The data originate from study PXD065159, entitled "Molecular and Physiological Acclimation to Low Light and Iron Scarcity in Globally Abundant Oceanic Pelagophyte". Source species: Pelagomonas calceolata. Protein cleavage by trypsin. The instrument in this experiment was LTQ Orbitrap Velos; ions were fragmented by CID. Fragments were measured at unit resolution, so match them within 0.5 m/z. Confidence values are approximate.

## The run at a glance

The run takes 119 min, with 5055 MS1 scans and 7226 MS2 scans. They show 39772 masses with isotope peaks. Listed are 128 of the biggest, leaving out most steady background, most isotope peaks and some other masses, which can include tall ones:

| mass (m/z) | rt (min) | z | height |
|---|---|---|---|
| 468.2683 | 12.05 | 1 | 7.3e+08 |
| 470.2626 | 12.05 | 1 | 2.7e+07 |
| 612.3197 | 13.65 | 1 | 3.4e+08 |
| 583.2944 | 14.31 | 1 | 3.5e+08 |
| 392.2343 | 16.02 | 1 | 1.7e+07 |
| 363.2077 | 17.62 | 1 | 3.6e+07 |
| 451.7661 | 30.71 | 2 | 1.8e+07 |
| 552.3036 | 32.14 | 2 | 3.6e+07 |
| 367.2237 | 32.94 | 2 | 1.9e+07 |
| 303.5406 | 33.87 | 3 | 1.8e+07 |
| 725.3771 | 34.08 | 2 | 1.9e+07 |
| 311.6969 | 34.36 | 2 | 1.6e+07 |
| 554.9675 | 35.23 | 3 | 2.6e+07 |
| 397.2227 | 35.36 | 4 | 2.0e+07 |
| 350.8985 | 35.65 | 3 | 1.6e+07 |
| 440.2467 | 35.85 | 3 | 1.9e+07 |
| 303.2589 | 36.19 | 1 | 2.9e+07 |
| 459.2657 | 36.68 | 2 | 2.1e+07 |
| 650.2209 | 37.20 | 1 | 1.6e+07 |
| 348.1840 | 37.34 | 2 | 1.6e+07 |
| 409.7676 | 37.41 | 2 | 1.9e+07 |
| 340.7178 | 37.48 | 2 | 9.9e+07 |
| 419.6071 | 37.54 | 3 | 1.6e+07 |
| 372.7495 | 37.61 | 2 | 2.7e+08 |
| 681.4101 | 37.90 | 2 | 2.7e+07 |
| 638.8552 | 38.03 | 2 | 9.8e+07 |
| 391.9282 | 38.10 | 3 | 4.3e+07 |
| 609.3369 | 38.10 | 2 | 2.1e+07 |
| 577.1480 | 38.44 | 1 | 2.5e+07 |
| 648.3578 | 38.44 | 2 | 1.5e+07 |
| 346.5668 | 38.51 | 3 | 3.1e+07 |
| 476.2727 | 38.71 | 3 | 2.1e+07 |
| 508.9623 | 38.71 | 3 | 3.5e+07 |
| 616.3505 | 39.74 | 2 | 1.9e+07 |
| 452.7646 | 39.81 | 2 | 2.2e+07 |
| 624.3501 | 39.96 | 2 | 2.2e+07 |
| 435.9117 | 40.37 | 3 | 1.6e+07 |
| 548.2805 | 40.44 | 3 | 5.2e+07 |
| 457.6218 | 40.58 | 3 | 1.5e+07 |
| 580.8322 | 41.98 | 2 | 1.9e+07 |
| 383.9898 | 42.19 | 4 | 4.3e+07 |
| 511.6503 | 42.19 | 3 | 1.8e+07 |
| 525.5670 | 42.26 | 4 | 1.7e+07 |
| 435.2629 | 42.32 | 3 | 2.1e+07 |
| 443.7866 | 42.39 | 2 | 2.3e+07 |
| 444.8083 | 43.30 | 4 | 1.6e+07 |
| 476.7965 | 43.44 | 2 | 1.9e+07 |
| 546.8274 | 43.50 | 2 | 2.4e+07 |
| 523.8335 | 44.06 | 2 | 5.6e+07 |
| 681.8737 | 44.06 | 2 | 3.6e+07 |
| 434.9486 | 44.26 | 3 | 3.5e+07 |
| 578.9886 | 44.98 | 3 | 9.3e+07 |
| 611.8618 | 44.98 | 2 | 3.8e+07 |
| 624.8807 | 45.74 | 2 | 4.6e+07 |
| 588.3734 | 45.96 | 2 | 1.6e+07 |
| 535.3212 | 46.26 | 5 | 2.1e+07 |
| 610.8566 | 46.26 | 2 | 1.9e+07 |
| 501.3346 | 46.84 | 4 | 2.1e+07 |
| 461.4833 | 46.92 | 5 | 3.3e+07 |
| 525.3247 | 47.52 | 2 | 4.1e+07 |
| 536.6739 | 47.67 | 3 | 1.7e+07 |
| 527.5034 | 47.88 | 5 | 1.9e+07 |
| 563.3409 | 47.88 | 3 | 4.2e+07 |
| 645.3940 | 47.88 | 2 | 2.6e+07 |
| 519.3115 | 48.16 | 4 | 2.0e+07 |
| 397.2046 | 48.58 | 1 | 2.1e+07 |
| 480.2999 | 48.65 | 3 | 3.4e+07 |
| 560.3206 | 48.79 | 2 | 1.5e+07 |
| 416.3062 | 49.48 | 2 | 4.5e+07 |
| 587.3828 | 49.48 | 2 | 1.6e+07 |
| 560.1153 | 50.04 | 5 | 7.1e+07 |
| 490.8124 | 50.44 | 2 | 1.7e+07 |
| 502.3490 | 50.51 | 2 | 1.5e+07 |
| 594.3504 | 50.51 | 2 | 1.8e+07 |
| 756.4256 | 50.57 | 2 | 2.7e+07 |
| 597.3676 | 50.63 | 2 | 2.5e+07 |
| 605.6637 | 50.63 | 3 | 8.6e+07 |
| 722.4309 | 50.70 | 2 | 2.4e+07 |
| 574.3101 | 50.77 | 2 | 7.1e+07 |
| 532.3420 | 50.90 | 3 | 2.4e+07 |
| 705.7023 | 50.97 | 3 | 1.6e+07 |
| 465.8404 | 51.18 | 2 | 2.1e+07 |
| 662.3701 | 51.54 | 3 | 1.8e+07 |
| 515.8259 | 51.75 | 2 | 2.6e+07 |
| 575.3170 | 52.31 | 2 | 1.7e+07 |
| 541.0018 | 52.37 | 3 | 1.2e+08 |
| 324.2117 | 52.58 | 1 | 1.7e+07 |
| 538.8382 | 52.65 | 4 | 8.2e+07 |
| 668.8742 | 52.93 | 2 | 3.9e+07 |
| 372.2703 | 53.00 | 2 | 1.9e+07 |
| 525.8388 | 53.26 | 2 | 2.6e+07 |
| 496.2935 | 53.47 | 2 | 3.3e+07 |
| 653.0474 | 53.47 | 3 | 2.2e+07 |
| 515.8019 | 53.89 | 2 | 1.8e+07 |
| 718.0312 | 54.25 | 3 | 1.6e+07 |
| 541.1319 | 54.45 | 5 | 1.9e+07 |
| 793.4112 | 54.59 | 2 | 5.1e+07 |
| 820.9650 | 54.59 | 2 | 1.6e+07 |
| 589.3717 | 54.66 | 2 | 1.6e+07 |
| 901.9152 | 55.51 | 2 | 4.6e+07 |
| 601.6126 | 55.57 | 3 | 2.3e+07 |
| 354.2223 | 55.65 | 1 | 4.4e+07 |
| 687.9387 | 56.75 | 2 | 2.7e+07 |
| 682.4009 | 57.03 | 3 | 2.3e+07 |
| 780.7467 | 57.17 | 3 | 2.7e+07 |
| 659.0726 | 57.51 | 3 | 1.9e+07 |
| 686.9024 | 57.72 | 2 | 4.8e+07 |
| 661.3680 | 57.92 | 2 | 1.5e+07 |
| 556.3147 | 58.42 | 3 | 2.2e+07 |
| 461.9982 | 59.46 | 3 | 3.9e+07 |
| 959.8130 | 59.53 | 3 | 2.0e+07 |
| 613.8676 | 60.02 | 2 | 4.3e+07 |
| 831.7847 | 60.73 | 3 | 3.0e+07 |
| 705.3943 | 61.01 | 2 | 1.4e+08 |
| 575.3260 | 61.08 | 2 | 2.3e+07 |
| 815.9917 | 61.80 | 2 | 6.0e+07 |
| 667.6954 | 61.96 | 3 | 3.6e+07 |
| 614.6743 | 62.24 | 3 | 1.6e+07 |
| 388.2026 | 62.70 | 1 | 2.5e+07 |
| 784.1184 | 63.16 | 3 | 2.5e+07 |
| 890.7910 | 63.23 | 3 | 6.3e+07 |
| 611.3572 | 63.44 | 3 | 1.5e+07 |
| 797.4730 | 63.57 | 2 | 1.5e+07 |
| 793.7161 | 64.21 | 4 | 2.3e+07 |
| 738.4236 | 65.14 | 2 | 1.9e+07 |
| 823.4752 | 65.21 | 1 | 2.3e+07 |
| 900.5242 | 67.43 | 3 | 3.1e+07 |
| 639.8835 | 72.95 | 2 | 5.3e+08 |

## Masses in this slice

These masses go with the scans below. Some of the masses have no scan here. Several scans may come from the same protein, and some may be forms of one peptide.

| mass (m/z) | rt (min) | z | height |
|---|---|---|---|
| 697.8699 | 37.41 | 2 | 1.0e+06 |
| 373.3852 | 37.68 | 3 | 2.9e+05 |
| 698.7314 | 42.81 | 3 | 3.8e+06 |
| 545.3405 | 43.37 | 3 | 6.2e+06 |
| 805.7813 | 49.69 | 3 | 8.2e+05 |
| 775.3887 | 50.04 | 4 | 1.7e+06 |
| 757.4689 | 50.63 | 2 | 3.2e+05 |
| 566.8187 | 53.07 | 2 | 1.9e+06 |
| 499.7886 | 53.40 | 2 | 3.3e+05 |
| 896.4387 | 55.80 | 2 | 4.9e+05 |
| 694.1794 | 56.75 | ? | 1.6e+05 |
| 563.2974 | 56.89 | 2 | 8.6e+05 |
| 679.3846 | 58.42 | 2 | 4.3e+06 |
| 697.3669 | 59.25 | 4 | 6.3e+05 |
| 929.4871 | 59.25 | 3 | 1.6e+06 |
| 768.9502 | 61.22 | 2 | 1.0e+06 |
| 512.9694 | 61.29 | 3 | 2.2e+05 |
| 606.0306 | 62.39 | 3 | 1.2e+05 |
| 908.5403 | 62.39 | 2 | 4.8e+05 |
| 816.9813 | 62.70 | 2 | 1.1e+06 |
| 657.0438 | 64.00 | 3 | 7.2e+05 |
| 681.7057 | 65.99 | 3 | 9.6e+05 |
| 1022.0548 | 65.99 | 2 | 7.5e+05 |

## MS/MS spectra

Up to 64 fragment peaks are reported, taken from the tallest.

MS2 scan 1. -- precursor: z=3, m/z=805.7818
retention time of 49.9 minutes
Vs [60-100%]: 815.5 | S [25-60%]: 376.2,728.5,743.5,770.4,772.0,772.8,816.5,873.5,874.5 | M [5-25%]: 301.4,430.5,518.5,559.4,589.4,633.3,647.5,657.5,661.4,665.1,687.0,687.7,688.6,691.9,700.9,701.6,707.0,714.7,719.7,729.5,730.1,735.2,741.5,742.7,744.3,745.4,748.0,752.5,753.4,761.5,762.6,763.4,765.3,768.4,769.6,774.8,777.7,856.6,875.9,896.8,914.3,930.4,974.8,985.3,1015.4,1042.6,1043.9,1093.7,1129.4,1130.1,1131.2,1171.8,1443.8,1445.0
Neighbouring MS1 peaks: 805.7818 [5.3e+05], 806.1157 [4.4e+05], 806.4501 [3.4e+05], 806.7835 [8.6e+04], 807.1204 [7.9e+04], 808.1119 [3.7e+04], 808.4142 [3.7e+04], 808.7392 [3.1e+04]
Assignments: 301.4 b1 | 376.2 y1 | 518.5 y3 | 559.4 b3 | 589.4 y4 | 687.0 b9 2+ | 700.9 y9 2+ | 743.5 b10 2+ | 772.0 y11 2+ | 815.5 y6 | 816.5 y6 iso1 | 873.5 b6 | 874.5 b6 iso1 | 914.3 b13 2+ | 930.4 y7 | 1015.4 b8 | 1043.9 y8
Putative peptide: (tmt)-AEEQADAAK(tmt)LDPEAAAK(tmt) [99%]

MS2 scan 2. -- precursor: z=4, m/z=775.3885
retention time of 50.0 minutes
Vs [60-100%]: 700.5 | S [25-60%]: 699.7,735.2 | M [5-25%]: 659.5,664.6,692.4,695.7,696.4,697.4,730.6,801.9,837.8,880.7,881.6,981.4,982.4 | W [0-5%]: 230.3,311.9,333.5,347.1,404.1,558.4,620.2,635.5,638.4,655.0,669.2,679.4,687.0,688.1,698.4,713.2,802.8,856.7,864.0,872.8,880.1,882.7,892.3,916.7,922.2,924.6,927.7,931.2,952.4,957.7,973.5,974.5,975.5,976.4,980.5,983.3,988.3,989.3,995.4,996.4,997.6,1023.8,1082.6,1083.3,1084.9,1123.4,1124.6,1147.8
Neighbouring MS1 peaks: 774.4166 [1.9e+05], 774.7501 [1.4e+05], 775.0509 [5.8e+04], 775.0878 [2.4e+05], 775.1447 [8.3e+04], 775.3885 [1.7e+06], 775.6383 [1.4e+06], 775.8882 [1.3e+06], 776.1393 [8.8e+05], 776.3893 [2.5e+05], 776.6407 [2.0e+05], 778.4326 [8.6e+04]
Assignments: none
Putative peptide: no confident match

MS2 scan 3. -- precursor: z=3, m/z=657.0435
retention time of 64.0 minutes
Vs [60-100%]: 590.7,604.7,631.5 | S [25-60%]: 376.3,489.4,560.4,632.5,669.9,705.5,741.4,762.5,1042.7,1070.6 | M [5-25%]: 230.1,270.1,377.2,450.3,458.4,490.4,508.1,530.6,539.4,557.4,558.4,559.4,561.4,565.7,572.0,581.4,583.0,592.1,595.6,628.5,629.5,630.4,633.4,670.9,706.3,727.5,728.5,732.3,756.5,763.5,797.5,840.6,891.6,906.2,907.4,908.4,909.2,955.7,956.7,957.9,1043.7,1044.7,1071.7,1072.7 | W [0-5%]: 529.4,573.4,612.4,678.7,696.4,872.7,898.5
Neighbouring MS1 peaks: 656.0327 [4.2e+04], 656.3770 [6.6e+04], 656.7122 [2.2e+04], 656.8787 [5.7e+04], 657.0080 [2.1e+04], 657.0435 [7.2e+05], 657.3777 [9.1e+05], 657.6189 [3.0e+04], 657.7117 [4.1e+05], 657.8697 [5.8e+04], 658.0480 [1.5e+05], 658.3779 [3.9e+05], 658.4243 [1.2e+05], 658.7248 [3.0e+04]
Assignments: 376.3 y1 | 377.2 y1 iso1 | 450.3 y6 2+ | 458.4 b2 | 489.4 y2 | 490.4 y2 iso1 | 508.1 y7 2+ | 529.4 b3 | 560.4 y3 | 561.4 y3 iso1 | 604.7 b9 2+ | 628.5 b4 | 629.5 b4 iso1 | 631.5 y4 | 632.5 y4 iso1 | 669.9 b10 2+ | 696.4 b11-H2O 2+ | 705.5 b11 2+ | 727.5 b5 | 728.5 b5 iso1 | 741.4 b12 2+ | 756.5 y12 2+ | 762.5 y5 | 763.5 y5 iso1 | 797.5 b13 2+ | 840.6 b6 | 955.7 b7 | 956.7 b7 iso1 | 1070.6 b8 | 1071.7 b8 iso1
Putative peptide: (tmt)-IDAVVLDDHMAALK(tmt) [99%]

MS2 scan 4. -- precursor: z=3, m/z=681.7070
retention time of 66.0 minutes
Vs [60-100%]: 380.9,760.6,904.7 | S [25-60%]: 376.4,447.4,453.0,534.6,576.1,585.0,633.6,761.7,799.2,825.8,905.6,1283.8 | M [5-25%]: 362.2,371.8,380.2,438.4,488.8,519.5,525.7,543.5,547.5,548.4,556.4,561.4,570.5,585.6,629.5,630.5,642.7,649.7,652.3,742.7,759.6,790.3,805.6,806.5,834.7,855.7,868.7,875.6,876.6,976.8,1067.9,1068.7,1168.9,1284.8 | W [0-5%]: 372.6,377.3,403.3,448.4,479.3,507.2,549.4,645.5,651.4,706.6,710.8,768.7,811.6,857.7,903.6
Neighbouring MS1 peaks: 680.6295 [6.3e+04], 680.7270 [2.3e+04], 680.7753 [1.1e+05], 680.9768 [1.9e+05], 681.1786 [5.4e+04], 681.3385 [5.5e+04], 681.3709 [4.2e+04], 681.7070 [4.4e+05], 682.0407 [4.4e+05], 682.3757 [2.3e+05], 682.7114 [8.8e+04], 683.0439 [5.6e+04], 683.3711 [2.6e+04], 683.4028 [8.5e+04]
Assignments: 376.4 y1 | 377.3 y1 iso1 | 380.9 y5 2+ | 438.4 y6 2+ | 447.4 y2 | 448.4 y2 iso1 | 453.0 b6 2+ | 488.8 y7 2+ | 534.6 b7 2+ | 543.5 b3 | 548.4 y3 | 549.4 y3 iso1 | 561.4 y8-H2O 2+ | 570.5 y8 2+ | 576.1 b8-H2O 2+ | 585.0 b8 2+ | 633.6 b9-H2O 2+ | 642.7 b9 2+ | 645.5 y4-H2O | 760.6 y5 | 761.7 y5 iso1 | 799.2 b12 2+ | 805.6 b5 | 806.5 b5 iso1 | 825.8 b13-H2O 2+ | 834.7 b13 2+ | 875.6 y6 | 904.7 b6 | 905.6 b6 iso1 | 1283.8 b9 | 1284.8 b9 iso1
Putative peptide: (tmt)-TVIDFVYTDPDTAK(tmt) [99%]

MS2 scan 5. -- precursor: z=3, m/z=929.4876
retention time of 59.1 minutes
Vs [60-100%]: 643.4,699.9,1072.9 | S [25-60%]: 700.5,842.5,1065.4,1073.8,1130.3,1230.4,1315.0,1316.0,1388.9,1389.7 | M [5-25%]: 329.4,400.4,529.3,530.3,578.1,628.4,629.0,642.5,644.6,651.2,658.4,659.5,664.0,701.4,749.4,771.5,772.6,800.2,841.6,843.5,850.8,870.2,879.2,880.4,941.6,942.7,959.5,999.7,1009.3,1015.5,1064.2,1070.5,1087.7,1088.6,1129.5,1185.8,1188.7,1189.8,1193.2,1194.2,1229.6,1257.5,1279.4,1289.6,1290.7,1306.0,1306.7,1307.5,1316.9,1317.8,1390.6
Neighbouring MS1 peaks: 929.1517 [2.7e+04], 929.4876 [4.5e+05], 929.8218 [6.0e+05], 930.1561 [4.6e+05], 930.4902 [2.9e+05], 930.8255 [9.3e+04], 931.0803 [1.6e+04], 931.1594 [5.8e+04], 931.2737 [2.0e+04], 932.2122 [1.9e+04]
Assignments: 329.4 b1 | 400.4 b2 | 529.3 b3 | 530.3 y4 | 578.1 b9 2+ | 642.5 b10 2+ | 643.4 y5 | 644.6 y5 iso1 | 658.4 b4 | 659.5 b4 iso1 | 699.9 b11 2+ | 749.4 b12 2+ | 771.5 b5 | 772.6 b5 iso1 | 800.2 b13 2+ | 841.6 b14-H2O 2+ | 842.5 b6 | 843.5 b6 iso1 | 850.8 b14 2+ | 870.2 b15-H2O 2+ | 879.2 b15 2+ | 941.6 b7 | 942.7 b7 iso1 | 959.5 y8 | 999.7 y19-H2O 2+ | 1065.4 y20 2+ | 1070.5 y10-NH3 | 1072.9 b19 2+ | 1129.5 y21 2+ or b20 2+ | 1188.7 y11 | 1189.8 y11 iso1 | 1193.2 b21 2+ | 1194.2 y22 2+ | 1229.6 y23 2+ | 1257.5 b22 2+ | 1289.6 y12 | 1290.7 y12 iso1 | 1306.7 b23 2+ | 1388.9 y13
Putative peptide: (tmt)-VAEELAVGREDVTTGASNDLQQVR [99%]

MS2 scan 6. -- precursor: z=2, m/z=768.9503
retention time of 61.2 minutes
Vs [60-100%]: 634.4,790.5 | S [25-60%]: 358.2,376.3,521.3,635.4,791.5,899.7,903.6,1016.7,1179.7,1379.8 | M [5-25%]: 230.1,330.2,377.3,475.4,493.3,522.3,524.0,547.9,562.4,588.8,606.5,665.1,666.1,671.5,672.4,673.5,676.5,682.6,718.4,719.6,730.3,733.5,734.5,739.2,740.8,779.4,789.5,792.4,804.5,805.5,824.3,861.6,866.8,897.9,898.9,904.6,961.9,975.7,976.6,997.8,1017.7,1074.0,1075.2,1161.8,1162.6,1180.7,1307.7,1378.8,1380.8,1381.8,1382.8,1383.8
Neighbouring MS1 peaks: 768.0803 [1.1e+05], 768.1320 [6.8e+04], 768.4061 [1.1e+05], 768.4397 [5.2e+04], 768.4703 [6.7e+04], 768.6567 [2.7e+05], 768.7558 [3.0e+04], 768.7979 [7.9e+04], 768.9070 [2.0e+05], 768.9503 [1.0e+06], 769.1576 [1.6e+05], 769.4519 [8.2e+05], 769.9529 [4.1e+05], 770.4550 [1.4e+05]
Assignments: 330.2 a1 | 358.2 b1 | 376.3 y1 | 377.3 y1 iso1 | 493.3 a2 | 521.3 b2 | 522.3 b2 iso1 | 562.4 y2 | 606.5 a3 | 634.4 b3 | 635.4 b3 iso1 | 676.5 y3 | 733.5 y4 | 734.5 y4 iso1 | 790.5 y5 | 791.5 y5 iso1 | 804.5 b5 | 805.5 b5 iso1 | 861.6 b6 | 903.6 y6 | 904.6 y6 iso1 | 975.7 b7 | 976.6 b7 iso1 | 1016.7 y7 | 1017.7 y7 iso1 | 1179.7 y8 | 1180.7 y8 iso1
Putative peptide: (tmt)-QYLIGGNWK(tmt) [99%]

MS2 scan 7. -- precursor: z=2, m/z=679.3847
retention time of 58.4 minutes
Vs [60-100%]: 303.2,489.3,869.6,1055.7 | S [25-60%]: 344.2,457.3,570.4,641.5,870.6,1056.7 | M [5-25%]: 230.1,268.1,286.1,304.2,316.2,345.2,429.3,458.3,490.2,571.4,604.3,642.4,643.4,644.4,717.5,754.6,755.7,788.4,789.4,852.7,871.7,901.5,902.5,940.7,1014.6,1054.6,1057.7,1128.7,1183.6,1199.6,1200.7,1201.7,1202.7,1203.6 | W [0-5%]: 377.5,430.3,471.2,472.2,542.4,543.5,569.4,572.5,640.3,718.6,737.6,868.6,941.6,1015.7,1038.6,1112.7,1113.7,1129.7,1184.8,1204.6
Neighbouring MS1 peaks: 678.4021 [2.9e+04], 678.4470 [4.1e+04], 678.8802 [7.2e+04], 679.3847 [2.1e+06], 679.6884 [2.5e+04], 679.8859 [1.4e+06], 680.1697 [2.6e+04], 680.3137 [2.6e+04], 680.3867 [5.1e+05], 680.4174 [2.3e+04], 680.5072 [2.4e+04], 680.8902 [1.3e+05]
Assignments: 286.1 y3-NH3 | 303.2 y3 | 316.2 a1 | 344.2 b1 | 429.3 a2 | 457.3 b2 | 458.3 b2 iso1 | 471.2 y5-H2O | 489.3 y5 | 490.2 y5 iso1 | 542.4 a3 | 570.4 b3 | 571.4 b3 iso1 | 604.3 y6 | 641.5 b4 | 642.4 b4 iso1 | 717.5 y7 | 718.6 y7 iso1 | 737.6 b5-NH3 | 754.6 b5 | 755.7 b5 iso1 | 788.4 y8 | 789.4 y8 iso1 | 869.6 b6 | 870.6 b6 iso1 | 901.5 y9 | 902.5 y9 iso1 | 940.7 b7 | 941.6 b7 iso1 | 1014.6 y10 | 1015.7 y10 iso1 | 1038.6 b8-NH3 | 1055.7 b8 | 1056.7 b8 iso1 | 1112.7 b9 | 1113.7 b9 iso1 | 1183.6 b10 | 1184.8 b10 iso1
Putative peptide: (tmt)-NLLALDADGAR [99%]

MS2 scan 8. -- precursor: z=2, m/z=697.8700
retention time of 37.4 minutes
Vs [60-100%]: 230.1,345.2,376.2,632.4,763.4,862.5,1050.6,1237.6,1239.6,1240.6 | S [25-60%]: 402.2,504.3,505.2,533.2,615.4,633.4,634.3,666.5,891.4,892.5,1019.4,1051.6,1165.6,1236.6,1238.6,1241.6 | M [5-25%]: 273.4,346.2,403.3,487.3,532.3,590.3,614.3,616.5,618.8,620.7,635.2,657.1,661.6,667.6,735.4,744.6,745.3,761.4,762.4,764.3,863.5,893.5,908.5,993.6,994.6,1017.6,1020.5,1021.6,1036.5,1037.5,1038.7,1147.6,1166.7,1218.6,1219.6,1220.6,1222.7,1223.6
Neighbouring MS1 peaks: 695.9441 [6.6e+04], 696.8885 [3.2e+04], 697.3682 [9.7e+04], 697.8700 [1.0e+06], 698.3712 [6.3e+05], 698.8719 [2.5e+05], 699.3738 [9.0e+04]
Assignments: 345.2 b1 | 376.2 y1 | 402.2 b2 | 403.3 b2 iso1 | 487.3 y2-NH3 | 504.3 y2 | 533.2 b3 | 614.3 y3-H2O | 615.4 y3-NH3 | 616.5 y3-NH3 iso1 | 632.4 y3 | 633.4 y3 iso1 | 634.3 b4 | 635.2 b4 iso1 | 735.4 a5 | 744.6 y4-NH3 | 745.3 b5-H2O | 761.4 y4 | 762.4 y4 iso1 | 763.4 b5 | 764.3 b5 iso1 | 862.5 y5 | 863.5 y5 iso1 | 891.4 b6 | 993.6 y6 | 994.6 y6 iso1 | 1019.4 b7 | 1020.5 b7 iso1 | 1050.6 y7 | 1051.6 y7 iso1
Putative peptide: (tmt)-DGMTEQQK(tmt) [99%]

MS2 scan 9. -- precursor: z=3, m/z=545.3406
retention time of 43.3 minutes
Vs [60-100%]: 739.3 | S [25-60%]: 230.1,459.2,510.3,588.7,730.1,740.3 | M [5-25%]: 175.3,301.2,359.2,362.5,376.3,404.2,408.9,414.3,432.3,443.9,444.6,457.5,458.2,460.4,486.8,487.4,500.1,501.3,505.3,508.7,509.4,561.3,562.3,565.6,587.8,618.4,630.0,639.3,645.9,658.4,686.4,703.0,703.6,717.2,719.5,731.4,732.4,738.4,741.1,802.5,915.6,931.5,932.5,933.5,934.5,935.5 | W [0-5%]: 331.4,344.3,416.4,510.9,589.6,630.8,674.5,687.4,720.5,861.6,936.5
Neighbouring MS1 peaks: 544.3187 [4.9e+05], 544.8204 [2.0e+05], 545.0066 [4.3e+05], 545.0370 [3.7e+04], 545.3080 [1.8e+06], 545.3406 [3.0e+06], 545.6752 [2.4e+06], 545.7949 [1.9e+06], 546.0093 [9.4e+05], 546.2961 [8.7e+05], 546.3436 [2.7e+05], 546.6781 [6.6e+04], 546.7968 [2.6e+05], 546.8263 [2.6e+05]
Assignments: 344.3 b1 | 376.3 y1 | 408.9 b3 2+ | 458.2 b4 2+ | 459.2 b2 | 460.4 b2 iso1 | 505.3 y2 | 508.7 b5 2+ | 565.6 b6 2+ | 588.7 y6 2+ | 618.4 y3 | 630.0 b7 2+ | 645.9 y7 2+ | 719.5 y4 | 720.5 y4 iso1 | 915.6 b4
Putative peptide: (tmt)-NDK(tmt)VTIEK(tmt) [99%]

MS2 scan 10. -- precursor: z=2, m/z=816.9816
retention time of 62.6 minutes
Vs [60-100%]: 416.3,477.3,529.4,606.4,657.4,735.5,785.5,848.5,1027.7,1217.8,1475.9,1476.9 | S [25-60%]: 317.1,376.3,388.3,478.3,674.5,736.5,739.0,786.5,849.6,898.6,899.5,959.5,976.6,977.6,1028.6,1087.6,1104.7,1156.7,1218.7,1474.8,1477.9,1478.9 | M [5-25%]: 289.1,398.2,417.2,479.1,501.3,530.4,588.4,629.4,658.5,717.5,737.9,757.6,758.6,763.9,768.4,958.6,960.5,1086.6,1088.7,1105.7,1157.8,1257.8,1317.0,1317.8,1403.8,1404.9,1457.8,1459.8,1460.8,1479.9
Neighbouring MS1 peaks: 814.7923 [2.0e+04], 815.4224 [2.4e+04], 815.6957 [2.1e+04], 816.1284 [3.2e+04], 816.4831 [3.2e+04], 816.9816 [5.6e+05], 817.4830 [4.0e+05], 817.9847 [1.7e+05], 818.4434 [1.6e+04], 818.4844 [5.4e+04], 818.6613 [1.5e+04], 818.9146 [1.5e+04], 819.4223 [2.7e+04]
Assignments: 289.1 a1 | 317.1 b1 | 376.3 y1 | 388.3 a2 | 398.2 b2-H2O | 416.3 b2 | 417.2 b2 iso1 | 477.3 y2 | 478.3 y2 iso1 | 501.3 a3 | 529.4 b3 | 530.4 b3 iso1 | 588.4 y3-H2O | 606.4 y3 | 629.4 a4 | 657.4 b4 | 658.5 b4 iso1 | 717.5 y4-H2O | 735.5 y4 | 736.5 y4 iso1 | 768.4 b5-NH3 | 785.5 b5 | 786.5 b5 iso1 | 848.5 y5 | 849.6 y5 iso1 | 898.6 b6 | 899.5 b6 iso1 | 958.6 y6-H2O | 976.6 y6 | 977.6 y6 iso1 | 1027.7 b7 | 1028.6 b7 iso1 | 1086.6 y7-H2O | 1104.7 y7 | 1105.7 y7 iso1 | 1156.7 b8 | 1157.8 b8 iso1 | 1217.8 y8 | 1218.7 y8 iso1 | 1257.8 b9
Putative peptide: (tmt)-SVLQQLEETK(tmt) [99%]

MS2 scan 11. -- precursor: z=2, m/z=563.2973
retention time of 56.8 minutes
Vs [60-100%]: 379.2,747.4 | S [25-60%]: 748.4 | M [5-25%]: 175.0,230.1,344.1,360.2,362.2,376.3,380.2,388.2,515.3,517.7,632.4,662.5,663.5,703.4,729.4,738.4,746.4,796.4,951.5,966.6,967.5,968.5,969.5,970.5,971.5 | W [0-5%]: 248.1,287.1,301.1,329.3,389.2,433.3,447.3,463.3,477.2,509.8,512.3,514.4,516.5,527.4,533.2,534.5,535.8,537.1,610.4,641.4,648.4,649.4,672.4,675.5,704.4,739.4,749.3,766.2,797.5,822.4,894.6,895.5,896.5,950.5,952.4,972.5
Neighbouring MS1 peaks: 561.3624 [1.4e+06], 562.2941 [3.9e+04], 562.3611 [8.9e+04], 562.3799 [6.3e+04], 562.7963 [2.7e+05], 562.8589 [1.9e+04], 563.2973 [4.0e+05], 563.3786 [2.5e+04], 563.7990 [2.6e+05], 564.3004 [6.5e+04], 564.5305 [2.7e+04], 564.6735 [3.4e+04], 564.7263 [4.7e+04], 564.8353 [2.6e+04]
Assignments: 175.0 y1 | 287.1 b1 | 360.2 a2 | 362.2 y3-NH3 | 379.2 y3 | 380.2 y3 iso1 | 388.2 b2 | 389.2 b2 iso1 | 477.2 y4-NH3 | 632.4 b4 | 641.4 y5 | 729.4 b5-H2O | 738.4 y6 | 739.4 y6 iso1 | 747.4 b5 | 748.4 b5 iso1 | 822.4 y7-NH3 | 894.6 b6 | 951.5 b7 | 952.4 b7 iso1
Putative peptide: (tmt)-GTPFDFGR [99%]

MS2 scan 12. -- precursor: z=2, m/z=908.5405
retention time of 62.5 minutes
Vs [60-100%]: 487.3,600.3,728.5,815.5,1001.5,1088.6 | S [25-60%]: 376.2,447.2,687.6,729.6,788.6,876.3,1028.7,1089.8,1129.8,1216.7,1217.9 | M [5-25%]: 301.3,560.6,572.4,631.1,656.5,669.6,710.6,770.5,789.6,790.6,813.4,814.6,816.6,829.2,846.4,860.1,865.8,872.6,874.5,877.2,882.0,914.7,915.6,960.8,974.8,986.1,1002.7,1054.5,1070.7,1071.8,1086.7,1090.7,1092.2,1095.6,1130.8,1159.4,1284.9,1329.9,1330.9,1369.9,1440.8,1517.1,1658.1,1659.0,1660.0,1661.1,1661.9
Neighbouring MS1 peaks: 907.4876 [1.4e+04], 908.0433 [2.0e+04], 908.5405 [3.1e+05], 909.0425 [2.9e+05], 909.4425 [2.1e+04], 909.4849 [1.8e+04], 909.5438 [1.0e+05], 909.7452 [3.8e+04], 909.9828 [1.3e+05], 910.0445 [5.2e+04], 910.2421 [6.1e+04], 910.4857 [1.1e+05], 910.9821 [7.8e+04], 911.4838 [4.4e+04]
Assignments: 301.3 b1 | 376.2 y1 | 447.2 y2 | 487.3 b2 | 560.6 y3 | 572.4 a3 | 600.3 b3 | 669.6 b4-H2O | 687.6 b4 | 710.6 y5-H2O | 728.5 y5 | 729.6 y5 iso1 | 770.5 b5-H2O | 788.6 b5 | 789.6 b5 iso1 | 815.5 y6 | 816.6 y6 iso1 | 914.7 y7 | 1001.5 b7 | 1002.7 b7 iso1 | 1028.7 y8 | 1088.6 b8 | 1089.8 b8 iso1 | 1129.8 y9 | 1130.8 y9 iso1 | 1216.7 y10 | 1329.9 y11 | 1330.9 y11 iso1 | 1369.9 b11 | 1440.8 b12
Putative peptide: (tmt)-AWLSTNVSPAIAK(tmt) [99%]

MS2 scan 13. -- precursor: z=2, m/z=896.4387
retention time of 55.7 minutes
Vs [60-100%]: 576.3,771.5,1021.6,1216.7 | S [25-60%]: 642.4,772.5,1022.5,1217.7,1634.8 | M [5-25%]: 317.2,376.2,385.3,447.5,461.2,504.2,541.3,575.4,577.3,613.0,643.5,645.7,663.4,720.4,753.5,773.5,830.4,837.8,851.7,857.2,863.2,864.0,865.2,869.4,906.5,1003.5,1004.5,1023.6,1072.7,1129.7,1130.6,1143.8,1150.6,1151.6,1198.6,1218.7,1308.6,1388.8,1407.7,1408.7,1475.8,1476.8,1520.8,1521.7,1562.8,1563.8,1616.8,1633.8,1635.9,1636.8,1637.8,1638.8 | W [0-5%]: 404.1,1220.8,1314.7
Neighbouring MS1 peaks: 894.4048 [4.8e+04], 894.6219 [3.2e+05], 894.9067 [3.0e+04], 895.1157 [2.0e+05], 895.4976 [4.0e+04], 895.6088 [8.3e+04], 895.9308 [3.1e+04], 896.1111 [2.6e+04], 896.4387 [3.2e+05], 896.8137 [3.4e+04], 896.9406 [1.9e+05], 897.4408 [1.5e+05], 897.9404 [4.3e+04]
Assignments: 317.2 b1 | 376.2 a2 | 385.3 y3 | 461.2 b3 | 541.3 y5 | 576.3 b4 | 577.3 b4 iso1 | 642.4 y6 | 643.5 y6 iso1 | 663.4 b5 | 720.4 b6 | 753.5 y7-H2O | 771.5 y7 | 772.5 y7 iso1 | 906.5 b7 | 1003.5 b8-H2O | 1004.5 b8-H2O iso1 | 1021.6 b8 | 1022.5 b8 iso1 | 1072.7 y9 | 1129.7 y10 | 1130.6 y10 iso1 | 1150.6 b9 | 1151.6 b9 iso1 | 1198.6 y11-H2O | 1216.7 y11 | 1217.7 y11 iso1 | 1308.6 b11 | 1314.7 y12-NH3 | 1388.8 y13 | 1407.7 b12 | 1408.7 b12 iso1 | 1475.8 y14 | 1476.8 y14 iso1 | 1520.8 b13 | 1521.7 b13 iso1
Putative peptide: (tmt)-SSGDSGWDETGVLPR [99%]

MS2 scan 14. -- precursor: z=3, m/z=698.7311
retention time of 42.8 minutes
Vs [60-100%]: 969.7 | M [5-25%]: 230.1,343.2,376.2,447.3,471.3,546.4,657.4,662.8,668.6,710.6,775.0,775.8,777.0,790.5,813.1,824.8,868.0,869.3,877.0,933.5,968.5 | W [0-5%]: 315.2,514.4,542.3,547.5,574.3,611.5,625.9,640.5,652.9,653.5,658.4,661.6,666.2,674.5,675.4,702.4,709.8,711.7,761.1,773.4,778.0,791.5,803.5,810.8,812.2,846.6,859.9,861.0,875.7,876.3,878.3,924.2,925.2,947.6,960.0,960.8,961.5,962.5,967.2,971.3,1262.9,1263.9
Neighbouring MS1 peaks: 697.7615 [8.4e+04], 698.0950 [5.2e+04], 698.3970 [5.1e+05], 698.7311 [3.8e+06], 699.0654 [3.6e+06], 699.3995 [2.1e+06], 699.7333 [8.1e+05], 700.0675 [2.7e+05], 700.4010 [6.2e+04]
Assignments: 315.2 a1 | 343.2 b1 | 376.2 y1 | 447.3 y2 | 471.3 b2 | 542.3 b3 | 546.4 y3 | 547.5 y3 iso1 | 574.3 y6 2+ | 652.9 b8 2+ | 657.4 y4-H2O | 668.6 y8 2+ | 675.4 y4 | 710.6 b9 2+ | 775.0 b10 2+ | 777.0 y10 2+ | 790.5 y5 | 791.5 y5 iso1 | 859.9 b12 2+
Putative peptide: (tmt)-IQAC(cam)GSTK(tmt)DEVAK(tmt) [99%]

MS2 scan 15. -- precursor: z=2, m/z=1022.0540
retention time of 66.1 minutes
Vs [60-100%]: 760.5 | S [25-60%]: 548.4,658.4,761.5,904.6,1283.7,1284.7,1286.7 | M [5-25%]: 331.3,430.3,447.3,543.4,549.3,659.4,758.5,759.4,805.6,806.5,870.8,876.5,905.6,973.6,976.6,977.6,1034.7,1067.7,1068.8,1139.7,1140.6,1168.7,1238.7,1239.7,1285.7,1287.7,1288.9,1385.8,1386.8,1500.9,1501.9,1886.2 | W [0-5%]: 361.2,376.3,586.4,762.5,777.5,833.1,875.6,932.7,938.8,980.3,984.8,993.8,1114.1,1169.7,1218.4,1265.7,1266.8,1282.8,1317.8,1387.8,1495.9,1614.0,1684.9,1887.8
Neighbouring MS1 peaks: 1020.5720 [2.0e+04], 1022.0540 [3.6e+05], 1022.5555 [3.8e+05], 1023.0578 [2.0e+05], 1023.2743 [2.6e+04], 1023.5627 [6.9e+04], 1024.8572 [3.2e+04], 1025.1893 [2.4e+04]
Same neutral mass as scan 4, at another charge and at about the same time. Recurring here: scan 4's b5, b6, b9, y1, y2, y3, y5 and y6.
Assignments: 331.3 b1 | 376.3 y1 | 430.3 b2 | 447.3 y2 | 543.4 b3 | 548.4 y3 | 549.3 y3 iso1 | 658.4 b4 | 659.4 b4 iso1 | 760.5 y5 | 761.5 y5 iso1 | 777.5 a5 | 805.6 b5 | 806.5 b5 iso1 | 875.6 y6 | 876.5 a6 | 904.6 b6 | 905.6 b6 iso1 | 976.6 y7 | 977.6 y7 iso1 | 1067.7 b7 | 1068.8 b7 iso1 | 1139.7 y8 | 1140.6 y8 iso1 | 1168.7 b8 | 1169.7 b8 iso1 | 1238.7 y9 | 1239.7 y9 iso1 | 1265.7 b9-H2O | 1266.8 b9-H2O iso1 | 1283.7 b9 | 1284.7 b9 iso1 | 1385.8 y10 | 1386.8 y10 iso1 | 1495.9 b11 | 1500.9 y11 | 1501.9 y11 iso1 | 1614.0 y12
Putative peptide: (tmt)-TVIDFVYTDPDTAK(tmt) [99%]

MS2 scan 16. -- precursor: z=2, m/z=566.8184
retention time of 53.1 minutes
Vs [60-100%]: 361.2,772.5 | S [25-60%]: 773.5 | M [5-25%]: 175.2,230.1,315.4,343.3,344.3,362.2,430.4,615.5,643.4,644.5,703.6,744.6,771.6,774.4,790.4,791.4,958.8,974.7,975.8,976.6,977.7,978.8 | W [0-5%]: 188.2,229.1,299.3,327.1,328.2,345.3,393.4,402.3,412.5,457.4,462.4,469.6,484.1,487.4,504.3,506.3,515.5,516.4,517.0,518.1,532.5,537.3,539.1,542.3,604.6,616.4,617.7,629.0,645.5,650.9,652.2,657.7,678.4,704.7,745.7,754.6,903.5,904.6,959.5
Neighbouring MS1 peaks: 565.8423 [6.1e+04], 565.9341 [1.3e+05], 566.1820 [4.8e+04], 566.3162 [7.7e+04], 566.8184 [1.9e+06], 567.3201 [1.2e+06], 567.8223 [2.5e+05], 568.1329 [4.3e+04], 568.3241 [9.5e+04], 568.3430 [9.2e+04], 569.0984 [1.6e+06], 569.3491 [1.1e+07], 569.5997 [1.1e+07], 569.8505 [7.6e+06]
Assignments: 175.2 y1 | 315.4 a1 | 343.3 b1 | 344.3 y2-NH3 | 361.2 y2 | 362.2 y2 iso1 | 402.3 a2 | 412.5 b2-H2O | 430.4 b2 | 487.4 b3 | 615.5 a5 | 643.4 b5 | 644.5 b5 iso1 | 744.6 a6 | 754.6 b6-H2O | 772.5 b6 | 773.5 b6 iso1 | 790.4 y7 | 791.4 y7 iso1
Putative peptide: (tmt)-LSGGVEWR [95%]

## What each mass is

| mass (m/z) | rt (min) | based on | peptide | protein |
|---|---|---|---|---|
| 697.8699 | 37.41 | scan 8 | (tmt)-DGMTEQQK(tmt) | Uncharacterized protein (A0A8J2SZK2) |
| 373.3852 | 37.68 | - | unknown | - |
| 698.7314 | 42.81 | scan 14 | (tmt)-IQAC(cam)GSTK(tmt)DEVAK(tmt) | ABC transporter domain-containing protein (A0A8J2SKK2) |
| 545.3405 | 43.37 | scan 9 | (tmt)-NDK(tmt)VTIEK(tmt) | ABC transporter domain-containing protein (A0A8J2SKK2) |
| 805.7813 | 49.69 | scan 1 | (tmt)-AEEQADAAK(tmt)LDPEAAAK(tmt) | Methyltransferase type 11 domain-containing protein (A0A7S4A104) |
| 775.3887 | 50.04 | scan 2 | unknown | - |
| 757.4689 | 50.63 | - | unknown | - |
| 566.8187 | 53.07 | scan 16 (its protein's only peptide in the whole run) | (tmt)-LSGGVEWR | EIF3d (A0A8J2SUE1) (rests on one peptide) |
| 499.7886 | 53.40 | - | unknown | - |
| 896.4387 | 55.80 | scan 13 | (tmt)-SSGDSGWDETGVLPR | Methyltransferase type 11 domain-containing protein (A0A7S4A104) |
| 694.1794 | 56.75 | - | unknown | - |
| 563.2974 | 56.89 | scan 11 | (tmt)-GTPFDFGR | Uncharacterized protein (A0A8J2SZK2) |
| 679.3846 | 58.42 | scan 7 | (tmt)-NLLALDADGAR | AAA+ ATPase domain-containing protein (A0A8J2X314) |
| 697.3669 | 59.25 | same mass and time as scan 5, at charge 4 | (tmt)-VAEELAVGREDVTTGASNDLQQVR | AAA+ ATPase domain-containing protein (A0A8J2X314) |
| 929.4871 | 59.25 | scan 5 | (tmt)-VAEELAVGREDVTTGASNDLQQVR | AAA+ ATPase domain-containing protein (A0A8J2X314) |
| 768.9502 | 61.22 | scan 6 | (tmt)-QYLIGGNWK(tmt) | Triosephosphate isomerase (A0A7S4EAR8) |
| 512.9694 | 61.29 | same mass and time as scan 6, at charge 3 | (tmt)-QYLIGGNWK(tmt) | Triosephosphate isomerase (A0A7S4EAR8) |
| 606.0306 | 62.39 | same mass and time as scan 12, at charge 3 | (tmt)-AWLSTNVSPAIAK(tmt) | Triosephosphate isomerase (A0A7S4EAR8) |
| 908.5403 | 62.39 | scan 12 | (tmt)-AWLSTNVSPAIAK(tmt) | Triosephosphate isomerase (A0A7S4EAR8) |
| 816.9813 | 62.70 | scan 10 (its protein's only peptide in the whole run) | (tmt)-SVLQQLEETK(tmt) | 40S ribosomal protein S19 (A0A8J2WX61) (rests on one peptide) |
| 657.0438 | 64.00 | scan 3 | (tmt)-IDAVVLDDHMAALK(tmt) | Triosephosphate isomerase (A0A7S4EAR8) |
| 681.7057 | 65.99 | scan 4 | (tmt)-TVIDFVYTDPDTAK(tmt) | ABC transporter domain-containing protein (A0A8J2SKK2) |
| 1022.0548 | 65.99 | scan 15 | (tmt)-TVIDFVYTDPDTAK(tmt) | ABC transporter domain-containing protein (A0A8J2SKK2) |

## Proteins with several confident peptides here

- Scans 1 and 13: 2 peptides of Methyltransferase type 11 domain-containing protein (PCAL00307_LOCUS15788, A0A7S4A104). These scans cover residues 470-484 and 560-576 of its 607 residues.
- Scans 3, 6 and 12: 3 peptides of Triosephosphate isomerase (PCAL00307_LOCUS16101, A0A7S4EAR8). These scans cover residues 40-48, 175-188 and 229-241 of its 290 residues.
- Scans 4, 9, 14 and 15: 3 peptides of ABC transporter domain-containing protein (PECAL_3P20680, A0A8J2SKK2). These scans cover residues 472-484, 639-646 and 746-759 of its 1019 residues.
- Scans 5 and 7: 2 peptides of AAA+ ATPase domain-containing protein (PECAL_6P06590, A0A8J2X314). These scans cover residues 104-114 and 544-567 of its 685 residues.
- Scans 8 and 11: 2 peptides of Uncharacterized protein (PECAL_5P12040, A0A8J2SZK2). These scans cover residues 45-52 and 57-64 of its 230 residues.